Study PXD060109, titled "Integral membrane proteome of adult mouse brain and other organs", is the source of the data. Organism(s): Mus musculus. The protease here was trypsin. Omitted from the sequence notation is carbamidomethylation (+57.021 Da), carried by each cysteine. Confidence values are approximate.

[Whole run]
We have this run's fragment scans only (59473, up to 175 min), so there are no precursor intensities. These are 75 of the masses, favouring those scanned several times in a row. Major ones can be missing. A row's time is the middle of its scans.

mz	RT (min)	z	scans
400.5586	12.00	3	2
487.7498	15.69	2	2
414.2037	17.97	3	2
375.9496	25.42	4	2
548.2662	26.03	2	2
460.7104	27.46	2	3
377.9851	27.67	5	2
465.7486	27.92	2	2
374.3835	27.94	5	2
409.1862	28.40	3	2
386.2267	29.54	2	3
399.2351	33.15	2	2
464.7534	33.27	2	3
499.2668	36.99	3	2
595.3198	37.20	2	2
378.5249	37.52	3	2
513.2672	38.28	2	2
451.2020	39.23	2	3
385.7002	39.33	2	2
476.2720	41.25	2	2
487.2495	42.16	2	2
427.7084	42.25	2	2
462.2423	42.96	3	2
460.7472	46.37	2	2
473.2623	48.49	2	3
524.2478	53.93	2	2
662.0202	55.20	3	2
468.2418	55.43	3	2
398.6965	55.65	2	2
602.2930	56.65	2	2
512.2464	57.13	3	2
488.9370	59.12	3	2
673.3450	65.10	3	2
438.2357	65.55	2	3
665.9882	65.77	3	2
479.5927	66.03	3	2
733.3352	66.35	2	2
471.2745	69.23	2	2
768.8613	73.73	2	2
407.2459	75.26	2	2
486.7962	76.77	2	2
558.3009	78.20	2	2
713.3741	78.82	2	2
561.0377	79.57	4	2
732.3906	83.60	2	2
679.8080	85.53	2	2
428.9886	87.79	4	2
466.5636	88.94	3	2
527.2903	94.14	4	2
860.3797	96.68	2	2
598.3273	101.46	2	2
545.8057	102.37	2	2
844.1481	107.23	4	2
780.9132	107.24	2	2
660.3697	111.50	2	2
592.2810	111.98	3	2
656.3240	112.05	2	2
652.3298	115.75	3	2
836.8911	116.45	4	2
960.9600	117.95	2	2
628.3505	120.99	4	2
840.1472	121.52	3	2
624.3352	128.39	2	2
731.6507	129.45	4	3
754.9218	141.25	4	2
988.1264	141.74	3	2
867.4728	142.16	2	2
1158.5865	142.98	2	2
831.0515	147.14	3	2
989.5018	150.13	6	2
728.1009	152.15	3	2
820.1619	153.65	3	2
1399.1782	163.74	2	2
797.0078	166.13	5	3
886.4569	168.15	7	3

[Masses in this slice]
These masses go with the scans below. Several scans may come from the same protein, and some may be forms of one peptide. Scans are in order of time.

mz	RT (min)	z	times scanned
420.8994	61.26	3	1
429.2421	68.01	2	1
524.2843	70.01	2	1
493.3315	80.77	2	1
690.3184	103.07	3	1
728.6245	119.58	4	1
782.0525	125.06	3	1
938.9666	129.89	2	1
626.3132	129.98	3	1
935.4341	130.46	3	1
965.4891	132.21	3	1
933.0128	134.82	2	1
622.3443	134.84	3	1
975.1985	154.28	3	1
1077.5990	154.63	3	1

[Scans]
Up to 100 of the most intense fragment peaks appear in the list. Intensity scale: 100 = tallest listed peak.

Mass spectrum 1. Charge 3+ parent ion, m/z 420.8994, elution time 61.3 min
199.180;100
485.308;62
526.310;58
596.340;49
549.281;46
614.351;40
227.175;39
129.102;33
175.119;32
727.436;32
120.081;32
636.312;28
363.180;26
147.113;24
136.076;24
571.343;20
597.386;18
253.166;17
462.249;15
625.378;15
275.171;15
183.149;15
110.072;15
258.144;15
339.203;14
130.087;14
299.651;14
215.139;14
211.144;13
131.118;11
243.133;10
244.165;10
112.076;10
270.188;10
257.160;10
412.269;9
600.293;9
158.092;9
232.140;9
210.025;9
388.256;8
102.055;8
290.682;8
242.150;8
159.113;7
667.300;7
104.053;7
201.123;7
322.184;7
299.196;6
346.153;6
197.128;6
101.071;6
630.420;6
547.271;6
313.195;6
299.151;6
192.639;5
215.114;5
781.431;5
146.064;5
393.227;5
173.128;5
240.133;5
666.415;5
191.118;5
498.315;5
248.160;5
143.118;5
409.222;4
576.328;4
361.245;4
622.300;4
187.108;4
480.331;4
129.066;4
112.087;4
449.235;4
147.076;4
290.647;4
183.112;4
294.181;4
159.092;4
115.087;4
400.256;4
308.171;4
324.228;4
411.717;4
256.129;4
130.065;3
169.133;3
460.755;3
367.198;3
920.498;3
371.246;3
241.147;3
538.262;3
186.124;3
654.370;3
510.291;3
Top candidate: GRVVNVSSVMGR (confidence 99%)
Source protein: Retinol dehydrogenase 16 (Rdh16, O54909)
Assigned peaks:
- imm(M), 104.053
- imm(R-NH3), 112.087
- y1-NH3, 158.092
- y1, 175.119
- y2-NH3, 215.114
- y2, 232.140
- b3, 313.195
- y3-NH3, 346.153
- y3, 363.180
- b4, 412.269
- y4, 462.249
- a5, 498.315
- b5, 526.310
- y5, 549.281
- a6, 597.386
- b6, 625.378
- y6, 636.312
- b8-H2O, 781.431
Probably co-isolated: LLEPLQK (2+, m/z 420.76): y1 147.113, b2 227.175, y2 275.171, y3 388.256, y4 485.308, y5 614.351, y6 727.436

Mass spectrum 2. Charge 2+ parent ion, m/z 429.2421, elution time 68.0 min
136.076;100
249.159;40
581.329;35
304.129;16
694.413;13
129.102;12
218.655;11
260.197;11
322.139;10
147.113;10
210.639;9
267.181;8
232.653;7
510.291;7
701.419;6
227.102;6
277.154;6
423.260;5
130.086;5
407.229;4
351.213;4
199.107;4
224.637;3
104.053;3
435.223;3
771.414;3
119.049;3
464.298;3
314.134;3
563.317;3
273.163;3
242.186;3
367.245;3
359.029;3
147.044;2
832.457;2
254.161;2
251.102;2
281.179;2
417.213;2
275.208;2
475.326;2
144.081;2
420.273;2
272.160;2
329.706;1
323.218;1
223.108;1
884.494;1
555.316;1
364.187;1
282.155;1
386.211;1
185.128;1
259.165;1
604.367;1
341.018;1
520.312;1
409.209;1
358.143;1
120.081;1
Top candidate: YLASYLK (confidence 99%)
Source protein: Retinol dehydrogenase 16 (Rdh16, O54909)
Assigned peaks:
- y1-H2O, 129.102
- y1-NH3, 130.086
- imm(Y), 136.076
- y1, 147.113
- int. LA, 185.128
- int. SY-CO, 223.108
- y2-H2O, 242.186
- a2, 249.159
- int. SY, 251.102
- y2, 260.197
- int. LAS, 272.160
- b2, 277.154
- int. ASY-H2O, 304.129
- int. ASY, 322.139
- int. SYL, 364.187
- a4, 407.229
- b4-H2O, 417.213
- y3, 423.260
- b4, 435.223
- y4, 510.291
- y5-H2O, 563.317
- y5, 581.329
- y6, 694.413
Probably co-isolated: LPRPPPPEMPESLKK (4+, m/z 429.74): y2 275.208, b3 367.245, b4 464.298, y4 475.326, y5 604.367, y6 701.419, y7 832.457, b8 884.494

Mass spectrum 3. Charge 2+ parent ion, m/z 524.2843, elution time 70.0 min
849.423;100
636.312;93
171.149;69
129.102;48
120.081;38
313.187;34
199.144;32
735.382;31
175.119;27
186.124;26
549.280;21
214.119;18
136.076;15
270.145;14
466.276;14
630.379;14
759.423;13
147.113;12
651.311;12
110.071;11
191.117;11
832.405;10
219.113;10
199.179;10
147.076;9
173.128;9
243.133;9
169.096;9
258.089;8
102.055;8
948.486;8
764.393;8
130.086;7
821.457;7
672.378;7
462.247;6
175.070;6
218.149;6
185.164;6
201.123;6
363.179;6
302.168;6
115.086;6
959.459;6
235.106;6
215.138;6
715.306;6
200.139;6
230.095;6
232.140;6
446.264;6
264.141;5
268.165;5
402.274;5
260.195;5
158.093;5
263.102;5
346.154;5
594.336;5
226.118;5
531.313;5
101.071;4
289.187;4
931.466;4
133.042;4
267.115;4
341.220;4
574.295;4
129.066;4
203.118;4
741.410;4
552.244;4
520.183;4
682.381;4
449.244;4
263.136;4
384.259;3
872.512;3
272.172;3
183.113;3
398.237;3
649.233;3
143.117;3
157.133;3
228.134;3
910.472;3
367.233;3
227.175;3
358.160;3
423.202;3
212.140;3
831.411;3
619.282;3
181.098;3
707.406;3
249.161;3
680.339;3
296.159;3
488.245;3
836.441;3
Compared with scan 1, the neutral mass is about 213.12 Da lighter. The peaks in common include that scan's y1, y2, y3, y4, y5 and y6. Moved by the same mass: that scan's b4 to 199.144 (b2 here), b5 to 313.187 (b3 here).
Top candidate: VVNVSSVMGR (confidence 99%)
Source protein: Retinol dehydrogenase 16 (Rdh16, O54909)
Assigned peaks:
- int. SS-CO, 147.076
- y1-NH3, 158.093
- a2, 171.149
- int. SS, 175.070
- y1, 175.119
- int. VN-CO, 186.124
- b2, 199.144
- int. VN, 214.119
- y2, 232.140
- b3-NH3, 296.159
- b3, 313.187
- y3-NH3, 346.154
- y3, 363.179
- y4, 462.247
- y5, 549.280
- y6-NH3, 619.282
- y6, 636.312
- y7, 735.382
- y8-H2O, 831.411
- y8, 849.423
- y9-NH3, 931.466
- y9, 948.486

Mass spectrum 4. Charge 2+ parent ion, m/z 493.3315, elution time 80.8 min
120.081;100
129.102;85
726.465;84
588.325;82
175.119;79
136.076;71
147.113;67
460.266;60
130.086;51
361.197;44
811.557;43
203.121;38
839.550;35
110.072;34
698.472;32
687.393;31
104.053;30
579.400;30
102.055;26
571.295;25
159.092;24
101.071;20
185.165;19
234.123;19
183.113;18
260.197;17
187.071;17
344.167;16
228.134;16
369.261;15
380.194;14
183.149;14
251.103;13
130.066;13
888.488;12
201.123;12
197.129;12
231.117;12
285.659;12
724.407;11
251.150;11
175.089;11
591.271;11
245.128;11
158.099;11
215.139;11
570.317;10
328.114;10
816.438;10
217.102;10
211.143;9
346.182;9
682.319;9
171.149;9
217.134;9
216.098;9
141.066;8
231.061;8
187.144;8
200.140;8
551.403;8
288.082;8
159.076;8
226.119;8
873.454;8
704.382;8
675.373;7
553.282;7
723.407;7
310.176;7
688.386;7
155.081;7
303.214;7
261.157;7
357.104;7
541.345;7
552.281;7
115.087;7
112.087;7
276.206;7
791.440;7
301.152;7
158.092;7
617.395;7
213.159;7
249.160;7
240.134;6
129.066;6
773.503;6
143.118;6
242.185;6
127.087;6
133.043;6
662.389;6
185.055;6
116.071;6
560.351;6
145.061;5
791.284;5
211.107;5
Top candidate: VIRPLFLK (confidence 98%)
Source protein: Receptor expression-enhancing protein 6 (Reep6, Q9JM62)
Assigned peaks:
- imm(R-NH3), 112.087
- imm(F), 120.081
- y1-H2O, 129.102
- y1-NH3, 130.086
- y1, 147.113
- a2, 185.165
- b2, 213.159
- y2-H2O, 242.185
- y2, 260.197
- b3, 369.261
- a5, 551.403
- b5, 579.400
- a6, 698.472
- b6, 726.465
- y6, 773.503
- a7, 811.557
- b7, 839.550
Probably co-isolated: MVDDGSGEVQVWR (3+, m/z 493.23): y1 175.119, b2 231.117, y2 361.197, y3 460.266, y4 588.325, y5 687.393, b8 791.284, y6 816.438, y7 873.454

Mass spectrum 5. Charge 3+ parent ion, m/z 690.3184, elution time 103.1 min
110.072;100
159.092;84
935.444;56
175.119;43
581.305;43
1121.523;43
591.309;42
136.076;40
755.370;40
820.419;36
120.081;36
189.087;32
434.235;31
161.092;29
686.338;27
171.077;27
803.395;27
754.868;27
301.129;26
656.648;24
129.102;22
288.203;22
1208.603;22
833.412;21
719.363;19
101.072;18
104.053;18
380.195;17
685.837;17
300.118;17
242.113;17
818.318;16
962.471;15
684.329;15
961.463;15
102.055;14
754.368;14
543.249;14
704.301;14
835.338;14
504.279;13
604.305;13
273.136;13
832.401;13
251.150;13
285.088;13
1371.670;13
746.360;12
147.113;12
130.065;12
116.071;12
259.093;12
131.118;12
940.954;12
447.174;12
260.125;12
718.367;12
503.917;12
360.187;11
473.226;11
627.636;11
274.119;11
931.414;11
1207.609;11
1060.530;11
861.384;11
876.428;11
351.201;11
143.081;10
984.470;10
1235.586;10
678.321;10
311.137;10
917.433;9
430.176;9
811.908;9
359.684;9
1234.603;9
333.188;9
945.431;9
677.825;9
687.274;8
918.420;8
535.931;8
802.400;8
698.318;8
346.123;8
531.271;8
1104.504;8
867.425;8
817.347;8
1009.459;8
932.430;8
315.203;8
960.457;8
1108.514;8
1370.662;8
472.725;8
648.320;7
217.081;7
Top candidate: LCSNTQMLWDQTSSEIR (confidence 98%)
Source protein: Retinol dehydrogenase 16 (Rdh16, O54909)
Assigned peaks:
- imm(Q), 101.072
- imm(E), 102.055
- imm(M), 104.053
- imm(W), 159.092
- y1, 175.119
- b2, 274.119
- y2, 288.203
- y4, 504.279
- y5, 591.309
- b6-NH3, 687.274
- b6, 704.301
- y7-H2O, 802.400
- y7-NH3, 803.395
- b7-H2O, 817.347
- b7-NH3, 818.318
- y7, 820.419
- b7, 835.338
- y8-H2O, 917.433
- y8-NH3, 918.420
- b8-NH3, 931.414
- y8, 935.444
- y9-NH3, 1104.504
- y9, 1121.523
- y10, 1234.603

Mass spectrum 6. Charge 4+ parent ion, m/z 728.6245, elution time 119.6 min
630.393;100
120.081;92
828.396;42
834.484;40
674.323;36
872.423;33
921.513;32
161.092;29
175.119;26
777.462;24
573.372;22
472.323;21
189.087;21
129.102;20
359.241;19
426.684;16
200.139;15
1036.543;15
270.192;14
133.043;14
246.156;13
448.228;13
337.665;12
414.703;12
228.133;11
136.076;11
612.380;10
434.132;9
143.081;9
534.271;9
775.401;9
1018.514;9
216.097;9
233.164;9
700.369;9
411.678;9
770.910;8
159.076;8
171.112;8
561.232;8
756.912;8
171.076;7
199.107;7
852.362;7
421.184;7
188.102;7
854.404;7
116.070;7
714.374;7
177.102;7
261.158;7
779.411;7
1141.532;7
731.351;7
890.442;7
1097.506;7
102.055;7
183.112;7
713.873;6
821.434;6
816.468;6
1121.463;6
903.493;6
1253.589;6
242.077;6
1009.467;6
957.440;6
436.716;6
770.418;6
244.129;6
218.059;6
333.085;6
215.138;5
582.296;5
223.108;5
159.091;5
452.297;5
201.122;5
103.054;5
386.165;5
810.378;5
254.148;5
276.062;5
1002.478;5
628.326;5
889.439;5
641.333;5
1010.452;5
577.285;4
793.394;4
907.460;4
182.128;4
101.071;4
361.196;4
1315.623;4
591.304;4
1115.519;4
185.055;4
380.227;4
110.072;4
Top candidate: QVVSHLQDKYVFITGCDSGFGTLLAR (confidence 99%)
Source protein: Retinol dehydrogenase 16 (Rdh16, O54909)
Assigned peaks:
- a1, 101.071
- imm(H), 110.072
- imm(F), 120.081
- imm(C(cam)), 133.043
- imm(Y), 136.076
- int. TG, 159.076
- y1, 175.119
- a2, 200.139
- int. IT, 215.138
- int. GC, 218.059
- b2, 228.133
- int. FI-CO, 233.164
- int. DK, 244.129
- y2, 246.156
- int. FI, 261.158
- int. CD, 276.062
- int. GCD, 333.085
- y3, 359.241
- y7-H2O++, 380.227
- int. TGCD, 434.132
- y4, 472.323
- b5-NH3, 534.271
- y5, 573.372
- b10-NH3++, 591.304
- y6-H2O, 612.380
- y6, 630.393
- b12-H2O++, 713.873
- b12-NH3++, 714.374
- b13-H2O++, 770.418
- b13-NH3++, 770.910
- b7-NH3, 775.401
- y7, 777.462
- y8-H2O, 816.468
- b14-NH3++, 821.434
- y8, 834.484
- b24+++, 889.439
- b8-NH3, 890.442
- y9-H2O, 903.493
- b8, 907.460
- y9, 921.513
- b9-NH3, 1018.514
- y10, 1036.543
- b20++, 1141.532
- y12, 1253.589

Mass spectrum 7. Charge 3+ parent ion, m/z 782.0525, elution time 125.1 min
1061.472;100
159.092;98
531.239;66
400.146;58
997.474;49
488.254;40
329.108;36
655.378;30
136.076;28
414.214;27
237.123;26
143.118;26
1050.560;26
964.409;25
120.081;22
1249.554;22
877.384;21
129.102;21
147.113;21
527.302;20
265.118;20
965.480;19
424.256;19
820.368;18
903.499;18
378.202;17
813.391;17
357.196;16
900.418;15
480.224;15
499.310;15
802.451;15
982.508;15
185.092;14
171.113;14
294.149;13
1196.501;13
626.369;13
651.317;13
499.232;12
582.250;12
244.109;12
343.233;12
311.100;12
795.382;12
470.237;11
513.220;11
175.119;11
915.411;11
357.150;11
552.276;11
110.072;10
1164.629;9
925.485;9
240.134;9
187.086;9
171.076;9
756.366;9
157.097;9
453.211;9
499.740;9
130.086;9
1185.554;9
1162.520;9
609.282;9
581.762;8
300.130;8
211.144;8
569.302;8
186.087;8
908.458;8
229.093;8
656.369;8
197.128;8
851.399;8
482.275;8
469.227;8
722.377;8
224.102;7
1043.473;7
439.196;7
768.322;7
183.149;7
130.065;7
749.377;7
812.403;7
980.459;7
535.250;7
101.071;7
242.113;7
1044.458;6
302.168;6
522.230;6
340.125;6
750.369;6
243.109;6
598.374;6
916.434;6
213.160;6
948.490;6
Top candidate: GLWGLVNNAGISTPSGPNEWM(ox)K (confidence 99%)
Source protein: Retinol dehydrogenase 16 (Rdh16, O54909)
Assigned peaks:
- y1-H2O, 129.102
- y1-NH3, 130.086
- a2, 143.118
- y1, 147.113
- int. PS-CO, 157.097
- imm(W), 159.092
- b2, 171.113
- int. PS, 185.092
- int. NA, 186.087
- int. LV, 213.160
- int. PSG-H2O, 224.102
- int. NN, 229.093
- int. PSG, 242.113
- int. NAG, 243.109
- int. WG, 244.109
- y2, 294.149
- int. NNA, 300.130
- int. NNAG, 357.150
- b3, 357.196
- b4, 414.214
- y7++, 439.196
- int. PSGPN, 453.211
- y3, 480.224
- y9-H2O++, 522.230
- b5, 527.302
- y9++, 531.239
- y10++, 581.762
- int. PSGPNE, 582.250
- a6, 598.374
- b6, 626.369
- y6-CH4SO, 756.366
- y7-CH4SO, 813.391
- y6, 820.368
- y7, 877.384
- y17-H2O++, 900.418
- b9-NH3, 908.458
- b9, 925.485
- y8, 964.409
- b10-NH3, 965.480
- b10, 982.508
- y9-CH4SO, 997.474
- y9-H2O, 1043.473
- y9-NH3, 1044.458
- y9, 1061.472
- y10, 1162.520
- b12-H2O, 1164.629
- y11-CH4SO, 1185.554
- y11, 1249.554

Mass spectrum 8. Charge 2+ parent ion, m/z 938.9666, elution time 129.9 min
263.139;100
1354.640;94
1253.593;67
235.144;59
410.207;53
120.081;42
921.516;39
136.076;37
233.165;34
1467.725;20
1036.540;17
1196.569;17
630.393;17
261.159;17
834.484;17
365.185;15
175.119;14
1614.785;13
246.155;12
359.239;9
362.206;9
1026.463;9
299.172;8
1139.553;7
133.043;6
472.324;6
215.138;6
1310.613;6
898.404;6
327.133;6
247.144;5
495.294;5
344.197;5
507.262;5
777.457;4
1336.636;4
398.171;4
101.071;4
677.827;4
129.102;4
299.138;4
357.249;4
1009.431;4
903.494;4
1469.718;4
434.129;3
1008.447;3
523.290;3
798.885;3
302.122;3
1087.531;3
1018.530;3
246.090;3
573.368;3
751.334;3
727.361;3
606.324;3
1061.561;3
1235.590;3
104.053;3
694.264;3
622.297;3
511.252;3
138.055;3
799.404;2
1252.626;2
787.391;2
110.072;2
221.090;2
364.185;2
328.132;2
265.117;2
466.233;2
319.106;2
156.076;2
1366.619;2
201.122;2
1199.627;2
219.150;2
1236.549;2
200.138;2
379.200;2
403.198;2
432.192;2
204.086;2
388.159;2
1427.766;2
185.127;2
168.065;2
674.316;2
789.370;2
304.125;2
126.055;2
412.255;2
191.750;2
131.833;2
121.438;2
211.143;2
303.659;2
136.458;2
Relative to scan 6, the neutral mass is about 1034.55 Da lighter. The peaks in common include scan 6's y4, y5, y6, y7, y8, y9, y10 and y12.
Top candidate: YVFITGCDSGFGTLLAR (confidence 99%)
Source protein: Retinol dehydrogenase 16 (Rdh16, O54909)
Assigned peaks:
- imm(F), 120.081
- imm(C(cam)), 133.043
- imm(Y), 136.076
- y1, 175.119
- int. LA, 185.127
- int. IT, 215.138
- int. VF-CO, 219.150
- int. FI-CO, 233.165
- a2, 235.144
- y2, 246.155
- int. VF, 247.144
- int. FI, 261.159
- b2, 263.139
- int. TGC, 319.106
- int. FIT-H2O, 344.197
- y3, 359.239
- int. FIT, 362.206
- b3, 410.207
- int. ITGC, 432.192
- y4, 472.324
- a4, 495.294
- b4, 523.290
- y5, 573.368
- b5-H2O, 606.324
- y6, 630.393
- y13++, 677.827
- y7, 777.457
- y8, 834.484
- y9, 921.516
- y10-H2O, 1018.530
- y10, 1036.540
- y11, 1196.569
- y12-H2O, 1235.590
- y12, 1253.593
- y13-H2O, 1336.636
- y13, 1354.640
- y14, 1467.725
- y15, 1614.785

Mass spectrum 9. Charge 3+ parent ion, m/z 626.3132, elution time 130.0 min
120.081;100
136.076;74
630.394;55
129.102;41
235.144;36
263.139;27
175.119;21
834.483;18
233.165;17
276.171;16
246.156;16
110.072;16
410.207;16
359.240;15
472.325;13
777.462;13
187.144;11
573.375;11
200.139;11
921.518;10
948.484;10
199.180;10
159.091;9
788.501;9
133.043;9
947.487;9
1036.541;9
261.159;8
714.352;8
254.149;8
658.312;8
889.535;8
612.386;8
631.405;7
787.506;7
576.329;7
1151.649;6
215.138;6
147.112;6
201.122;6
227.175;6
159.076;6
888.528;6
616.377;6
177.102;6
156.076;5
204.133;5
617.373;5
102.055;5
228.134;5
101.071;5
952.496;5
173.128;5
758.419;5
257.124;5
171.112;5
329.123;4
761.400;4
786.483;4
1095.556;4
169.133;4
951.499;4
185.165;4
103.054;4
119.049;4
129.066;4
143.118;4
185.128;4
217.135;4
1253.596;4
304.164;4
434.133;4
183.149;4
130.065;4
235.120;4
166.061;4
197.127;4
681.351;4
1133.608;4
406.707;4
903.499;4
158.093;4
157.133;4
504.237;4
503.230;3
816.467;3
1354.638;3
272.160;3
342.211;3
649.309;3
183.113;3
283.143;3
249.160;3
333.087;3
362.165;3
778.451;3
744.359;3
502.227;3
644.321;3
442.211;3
The same neutral mass as scan 8, in a different charge state and at about the same time. Recurring here: that scan's y5, y6, y7, y8, y9, y10, y12 and y13.
Top candidate: YVFITGCDSGFGTLLAR (confidence 99%)
Source protein: Retinol dehydrogenase 16 (Rdh16, O54909)
Assigned peaks:
- imm(F), 120.081
- imm(C(cam)), 133.043
- imm(Y), 136.076
- int. LA-CO, 157.133
- y1-NH3, 158.093
- int. TG, 159.076
- y1, 175.119
- int. LA, 185.128
- int. IT-CO, 187.144
- int. IT-H2O, 197.127
- int. LL-CO, 199.180
- int. IT, 215.138
- int. LL, 227.175
- int. FI-CO, 233.165
- a2, 235.144
- y2, 246.156
- int. ITG-H2O, 254.149
- int. FI, 261.159
- b2, 263.139
- int. ITG, 272.160
- int. GCD, 333.087
- y3-NH3, 342.211
- y3, 359.240
- b3, 410.207
- int. TGCD, 434.133
- y4, 472.325
- y5, 573.375
- y6-H2O, 612.386
- y6, 630.394
- y7, 777.462
- y8-H2O, 816.467
- y8, 834.483
- y9-H2O, 903.499
- y9, 921.518
- y10, 1036.541
- y12, 1253.596
- y13, 1354.638

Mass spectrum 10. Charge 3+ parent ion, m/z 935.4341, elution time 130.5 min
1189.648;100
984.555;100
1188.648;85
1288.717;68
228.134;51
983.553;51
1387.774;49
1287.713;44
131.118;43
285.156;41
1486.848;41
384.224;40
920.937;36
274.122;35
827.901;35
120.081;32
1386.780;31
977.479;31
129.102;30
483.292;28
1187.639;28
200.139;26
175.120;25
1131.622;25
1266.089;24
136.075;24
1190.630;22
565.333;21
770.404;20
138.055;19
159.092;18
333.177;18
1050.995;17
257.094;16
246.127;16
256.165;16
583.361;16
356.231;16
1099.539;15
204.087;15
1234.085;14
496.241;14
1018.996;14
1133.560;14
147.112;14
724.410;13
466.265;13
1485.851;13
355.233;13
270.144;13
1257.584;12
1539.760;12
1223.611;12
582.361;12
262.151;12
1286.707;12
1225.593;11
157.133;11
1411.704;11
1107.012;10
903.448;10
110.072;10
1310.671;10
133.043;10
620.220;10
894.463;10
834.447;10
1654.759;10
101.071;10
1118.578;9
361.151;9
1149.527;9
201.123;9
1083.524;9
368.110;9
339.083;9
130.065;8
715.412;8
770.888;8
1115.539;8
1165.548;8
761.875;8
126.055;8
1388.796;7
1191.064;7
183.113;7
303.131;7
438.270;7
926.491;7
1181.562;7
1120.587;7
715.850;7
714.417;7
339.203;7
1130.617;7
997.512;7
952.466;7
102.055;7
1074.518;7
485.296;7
Top candidate: LCSNTQM(ox)LWDQTSSEIREIYGEK (confidence 99%)
Source protein: Retinol dehydrogenase 16 (Rdh16, O54909)
Assigned peaks:
- imm(Q), 101.071
- imm(E), 102.055
- y1-H2O, 129.102
- imm(C(cam)), 133.043
- imm(Y), 136.075
- y1, 147.112
- imm(W), 159.092
- a2, 246.127
- b2, 274.122
- y3, 333.177
- b3, 361.151
- y4, 496.241
- y13-NH3++, 761.875
- y14++, 827.901
- y7, 894.463
- y15++, 920.937
- y16++, 977.479
- y17-CH4SO++, 1018.996
- y17++, 1050.995
- y9-H2O, 1118.578
- y19++, 1165.548
- y21-CH4SO++, 1234.085
- y21-NH3++, 1257.584
- y21++, 1266.089
- y12, 1411.704
- y13, 1539.760
Probably co-isolated: NIGVVVVGFPATPIIESR (2+, m/z 934.54): y1 175.120, b2 228.134, y2 262.151, b3 285.156, b4 384.224, b5 483.292, b6 582.361, y6 714.417, y9 983.553, y10 1130.617, y11 1187.639, y12 1286.707

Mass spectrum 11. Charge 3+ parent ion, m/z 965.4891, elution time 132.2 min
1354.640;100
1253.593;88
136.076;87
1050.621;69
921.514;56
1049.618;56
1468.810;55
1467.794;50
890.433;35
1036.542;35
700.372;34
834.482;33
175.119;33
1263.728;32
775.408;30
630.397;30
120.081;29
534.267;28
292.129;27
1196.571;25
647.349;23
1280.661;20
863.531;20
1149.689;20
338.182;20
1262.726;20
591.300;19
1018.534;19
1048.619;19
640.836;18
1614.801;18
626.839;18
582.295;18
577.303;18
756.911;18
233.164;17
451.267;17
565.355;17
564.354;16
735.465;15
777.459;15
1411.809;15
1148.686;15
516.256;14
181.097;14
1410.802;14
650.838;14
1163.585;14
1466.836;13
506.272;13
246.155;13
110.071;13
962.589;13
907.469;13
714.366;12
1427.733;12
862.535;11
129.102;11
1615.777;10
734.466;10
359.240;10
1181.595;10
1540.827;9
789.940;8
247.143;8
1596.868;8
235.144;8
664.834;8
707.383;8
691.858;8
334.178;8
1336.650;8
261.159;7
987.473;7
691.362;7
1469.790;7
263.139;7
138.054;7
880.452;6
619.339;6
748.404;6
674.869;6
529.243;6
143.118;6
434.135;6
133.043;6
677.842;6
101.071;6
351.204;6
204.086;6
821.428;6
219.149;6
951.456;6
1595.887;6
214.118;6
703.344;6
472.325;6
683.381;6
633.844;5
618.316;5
Against scan 6, this peptide measures about 17.02 Da lighter. The peaks in common include scan 6's y3, y4, y6, y7, y8, y9, y10 and y12. Shifted by that mass: scan 6's b8 to 890.433.
Top candidate: (pyro)-QVVSHLQDKYVFITGCDSGFGTLLAR (confidence 99%)
Source protein: Retinol dehydrogenase 16 (Rdh16, O54909)
Assigned peaks:
- imm(Q), 101.071
- imm(H), 110.071
- imm(F), 120.081
- imm(C(cam)), 133.043
- imm(Y), 136.076
- y1, 175.119
- int. VF-CO, 219.149
- int. FI-CO, 233.164
- int. YV-CO, 235.144
- y2, 246.155
- int. VF, 247.143
- int. FI, 261.159
- int. YV, 263.139
- int. SGF, 292.129
- y3, 359.240
- int. TGCD, 434.135
- y4, 472.325
- a5, 506.272
- b5-H2O, 516.256
- b5, 534.267
- b10-H2O++, 582.295
- b10++, 591.300
- y6, 630.397
- b11++, 640.836
- b6, 647.349
- b12++, 714.366
- b7, 775.408
- y7, 777.459
- b14++, 821.428
- y8, 834.482
- b8, 890.433
- y9, 921.514
- b17++, 987.473
- b9, 1018.534
- y10, 1036.542
- b10-H2O, 1163.585
- b10, 1181.595
- y11, 1196.571
- y12, 1253.593
- b11, 1280.661
- y13, 1354.640
- b12, 1427.733
- b13, 1540.827
- y15, 1614.801
Probably co-isolated: GLYQGFNVSVQGIIIYR (2+, m/z 964.03): b3 334.178, y2 338.182, y3 451.267, y4 564.354, y9 1048.619

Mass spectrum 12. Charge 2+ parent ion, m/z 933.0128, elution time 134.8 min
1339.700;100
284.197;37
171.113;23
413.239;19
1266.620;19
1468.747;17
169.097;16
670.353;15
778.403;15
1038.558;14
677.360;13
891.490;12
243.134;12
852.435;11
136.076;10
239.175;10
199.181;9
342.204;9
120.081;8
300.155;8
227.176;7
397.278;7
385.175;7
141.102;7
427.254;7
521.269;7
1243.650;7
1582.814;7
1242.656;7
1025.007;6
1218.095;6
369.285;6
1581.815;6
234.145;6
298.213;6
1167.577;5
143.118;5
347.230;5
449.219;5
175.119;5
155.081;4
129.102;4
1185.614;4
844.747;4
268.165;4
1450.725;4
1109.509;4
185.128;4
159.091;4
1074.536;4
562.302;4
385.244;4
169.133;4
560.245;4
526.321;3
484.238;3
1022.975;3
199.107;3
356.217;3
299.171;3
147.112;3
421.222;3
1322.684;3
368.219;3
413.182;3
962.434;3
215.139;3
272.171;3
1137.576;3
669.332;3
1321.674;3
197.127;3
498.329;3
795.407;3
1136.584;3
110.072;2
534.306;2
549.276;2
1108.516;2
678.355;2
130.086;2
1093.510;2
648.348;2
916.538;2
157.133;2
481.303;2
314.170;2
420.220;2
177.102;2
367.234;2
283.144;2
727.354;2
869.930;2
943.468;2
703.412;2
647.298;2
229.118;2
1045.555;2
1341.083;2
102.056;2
Top candidate: VAIIEPGFFLTGVTSSAR (confidence 99%)
Source protein: Retinol dehydrogenase 16 (Rdh16, O54909)
Assigned peaks:
- imm(E), 102.056
- imm(F), 120.081
- a2, 143.118
- int. PG, 155.081
- int. AI-CO, 157.133
- b2, 171.113
- y1, 175.119
- int. AI, 185.128
- int. LT-H2O, 197.127
- int. II-CO, 199.181
- int. LT, 215.139
- int. II, 227.176
- int. IE, 243.134
- b3, 284.197
- int. AII, 298.213
- int. IIE, 356.217
- a4, 369.285
- b4, 397.278
- y4, 420.220
- int. AIIE, 427.254
- int. PGFF, 449.219
- a5, 498.329
- y5, 521.269
- b5, 526.321
- int. PGFFL, 562.302
- y13++, 670.353
- y7, 677.360
- y8, 778.403
- y9, 891.490
- y10, 1038.558
- y11, 1185.614
- y12, 1242.656
- y12 isotope, 1243.650
- y13-H2O, 1321.674
- y13-NH3, 1322.684
- y13, 1339.700
- y14-H2O, 1450.725
- y14, 1468.747
- y15, 1581.815
- y15 isotope, 1582.814
Probably co-isolated: FGDIHVYEFYASTEGNIGFVNYPR (3+, m/z 932.44): y2 272.171, y4 549.276, y5 648.348, b6 669.332, y7 852.435, b9 1108.516, y10 1136.584

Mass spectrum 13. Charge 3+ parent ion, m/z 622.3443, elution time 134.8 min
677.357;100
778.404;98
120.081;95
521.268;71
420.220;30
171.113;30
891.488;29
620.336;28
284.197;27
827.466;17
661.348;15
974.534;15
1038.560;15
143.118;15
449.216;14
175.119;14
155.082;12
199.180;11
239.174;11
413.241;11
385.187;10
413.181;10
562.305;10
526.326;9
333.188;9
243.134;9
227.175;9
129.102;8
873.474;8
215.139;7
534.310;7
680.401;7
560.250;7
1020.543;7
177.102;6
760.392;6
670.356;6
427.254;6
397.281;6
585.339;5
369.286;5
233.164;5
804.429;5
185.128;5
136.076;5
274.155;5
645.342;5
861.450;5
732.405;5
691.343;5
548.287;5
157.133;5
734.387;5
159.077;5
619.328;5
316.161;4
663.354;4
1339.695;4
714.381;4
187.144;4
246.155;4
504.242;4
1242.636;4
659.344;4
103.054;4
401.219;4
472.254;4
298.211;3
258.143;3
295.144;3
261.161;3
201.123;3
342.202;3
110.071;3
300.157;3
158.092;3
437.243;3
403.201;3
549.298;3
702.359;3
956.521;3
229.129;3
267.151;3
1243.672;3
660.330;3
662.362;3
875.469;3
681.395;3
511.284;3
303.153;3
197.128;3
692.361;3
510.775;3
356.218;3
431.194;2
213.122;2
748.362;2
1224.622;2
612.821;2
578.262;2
The same neutral mass as scan 12, in a different charge state and at about the same time. Recurring here: that scan's y5, y7, y8, y9, y10, y12, y13 and y13++.
Top candidate: VAIIEPGFFLTGVTSSAR (confidence 99%)
Source protein: Retinol dehydrogenase 16 (Rdh16, O54909)
Assigned peaks:
- imm(F), 120.081
- a2, 143.118
- int. PG, 155.082
- int. AI-CO, 157.133
- y1-NH3, 158.092
- int. TG, 159.077
- b2, 171.113
- y1, 175.119
- int. AI, 185.128
- int. LT-CO, 187.144
- int. LT-H2O, 197.128
- int. II-CO, 199.180
- int. VT, 201.123
- int. LT, 215.139
- int. II, 227.175
- y2-NH3, 229.129
- int. FL-CO, 233.164
- int. IE, 243.134
- y2, 246.155
- int. TGV, 258.143
- int. FL, 261.161
- int. FF-CO, 267.151
- b3, 284.197
- int. FF, 295.144
- int. AII, 298.211
- y3-NH3, 316.161
- y3, 333.188
- int. IIE, 356.218
- a4, 369.286
- b4, 397.281
- y4, 420.220
- int. AIIE, 427.254
- int. EPGF, 431.194
- y9-H2O++, 437.243
- int. PGFF, 449.216
- y5-NH3, 504.242
- y10-H2O++, 510.775
- y5, 521.268
- b5, 526.326
- int. PGFFL, 562.305
- y12-H2O++, 612.821
- y6, 620.336
- y7-H2O, 659.344
- y7-NH3, 660.330
- y13-H2O++, 661.348
- int. PGFFLT, 663.354
- y13++, 670.356
- y7, 677.357
- b7, 680.401
- y8-H2O, 760.392
- y8, 778.404
- b8, 827.466
- y9-H2O, 873.474
- y9, 891.488
- b9-H2O, 956.521
- b9, 974.534
- y10-H2O, 1020.543
- y10, 1038.560
- y12, 1242.636
- y13, 1339.695

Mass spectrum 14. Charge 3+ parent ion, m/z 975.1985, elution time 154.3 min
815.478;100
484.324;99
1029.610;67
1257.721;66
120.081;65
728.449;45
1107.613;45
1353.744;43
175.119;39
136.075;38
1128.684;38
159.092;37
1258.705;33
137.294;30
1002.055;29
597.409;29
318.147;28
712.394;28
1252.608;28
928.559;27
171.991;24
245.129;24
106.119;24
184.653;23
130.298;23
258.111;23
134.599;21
Top candidate: QDFAHVLDVNLLGMIEVTLSMLPLVR (confidence 90%)
Source protein: Retinol dehydrogenase 16 (Rdh16, O54909)
Assigned peaks:
- imm(F), 120.081
- y1, 175.119
- y4, 484.324
- y5, 597.409
- y6, 728.449
- y7, 815.478
- y8, 928.559
- y9, 1029.610
- y10, 1128.684
- y11, 1257.721
- y23-NH3++, 1258.705

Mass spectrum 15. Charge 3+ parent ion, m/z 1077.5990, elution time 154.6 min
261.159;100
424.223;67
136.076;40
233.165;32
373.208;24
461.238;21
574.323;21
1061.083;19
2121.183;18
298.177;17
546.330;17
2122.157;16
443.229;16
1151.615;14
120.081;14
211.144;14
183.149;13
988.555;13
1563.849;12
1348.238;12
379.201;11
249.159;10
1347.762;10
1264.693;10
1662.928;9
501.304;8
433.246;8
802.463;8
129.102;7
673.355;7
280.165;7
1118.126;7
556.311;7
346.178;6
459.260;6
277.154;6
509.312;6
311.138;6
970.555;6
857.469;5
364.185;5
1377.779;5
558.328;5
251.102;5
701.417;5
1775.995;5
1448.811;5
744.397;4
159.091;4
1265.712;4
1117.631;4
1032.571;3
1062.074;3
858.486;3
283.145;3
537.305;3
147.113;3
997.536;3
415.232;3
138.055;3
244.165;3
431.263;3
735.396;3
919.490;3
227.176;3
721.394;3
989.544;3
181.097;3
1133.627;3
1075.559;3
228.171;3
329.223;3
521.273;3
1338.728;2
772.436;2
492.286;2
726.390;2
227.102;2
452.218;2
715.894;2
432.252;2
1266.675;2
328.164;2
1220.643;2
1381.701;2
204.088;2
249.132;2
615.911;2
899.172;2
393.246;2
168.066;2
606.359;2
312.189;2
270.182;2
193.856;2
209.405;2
Top candidate: LFYLPLSYLPTFLVDALLYWTSLKPEK (confidence 99%)
Source protein: Retinol dehydrogenase 16 (Rdh16, O54909)
Assigned peaks:
- imm(F), 120.081
- y1-H2O, 129.102
- imm(Y), 136.076
- y1, 147.113
- imm(W), 159.091
- int. LP-CO, 183.149
- int. LP, 211.144
- int. PE, 227.102
- int. LL, 227.176
- a2, 233.165
- int. YL-CO, 249.159
- int. SY, 251.102
- b2, 261.159
- int. YL, 277.154
- int. PLS-H2O, 280.165
- int. FY-CO, 283.145
- int. PLS, 298.177
- int. FY, 311.138
- int. LPT, 312.189
- int. PTF-H2O, 328.164
- int. PTF, 346.178
- int. LSY, 364.185
- y3, 373.208
- b3, 424.223
- int. LPTF, 459.260
- int. PLSY, 461.238
- y4, 501.304
- a4, 509.312
- int. FYLP, 521.273
- b4, 537.305
- int. PTFLV, 558.328
- int. PLSYL, 574.323
- int. PTFLVD, 673.355
- y6, 701.417
- y7, 802.463
- y8, 988.555
- b8, 997.536
- y18++, 1061.083
- y19++, 1117.631
- y19++ isotope, 1118.126
- y9, 1151.615
- y10, 1264.693
- y23-H2O++, 1338.728
- y23++, 1347.762
- y11, 1377.779
- y12, 1448.811
- y13, 1563.849
- y14, 1662.928
- y15, 1775.995
- y18, 2121.183

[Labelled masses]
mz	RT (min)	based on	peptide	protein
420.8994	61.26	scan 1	GRVVNVSSVMGR	Rdh16
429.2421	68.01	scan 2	YLASYLK	Rdh16
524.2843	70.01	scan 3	VVNVSSVMGR	Rdh16
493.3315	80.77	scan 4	VIRPLFLK	Reep6
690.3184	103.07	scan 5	LCSNTQMLWDQTSSEIR	Rdh16
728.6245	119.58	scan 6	QVVSHLQDKYVFITGCDSGFGTLLAR	Rdh16
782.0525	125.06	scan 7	GLWGLVNNAGISTPSGPNEWM(ox)K	Rdh16
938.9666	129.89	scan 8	YVFITGCDSGFGTLLAR	Rdh16
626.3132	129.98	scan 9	YVFITGCDSGFGTLLAR	Rdh16
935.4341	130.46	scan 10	LCSNTQM(ox)LWDQTSSEIREIYGEK	Rdh16
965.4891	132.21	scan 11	(pyro)-QVVSHLQDKYVFITGCDSGFGTLLAR	Rdh16
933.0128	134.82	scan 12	VAIIEPGFFLTGVTSSAR	Rdh16
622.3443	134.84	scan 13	VAIIEPGFFLTGVTSSAR	Rdh16
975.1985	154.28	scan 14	QDFAHVLDVNLLGMIEVTLSMLPLVR	Rdh16
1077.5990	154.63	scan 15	LFYLPLSYLPTFLVDALLYWTSLKPEK	Rdh16

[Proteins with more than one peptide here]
- Scans 1, 2, 3, 5, 6, 7, 8, 9, 10, 11, 12, 13, 14 and 15: 11 peptides of Retinol dehydrogenase 16 (Rdh16, O54909). These scans cover residues 22-47, 105-126, 128-153, 157-168, 201-248 and 289-315 of its 317 residues.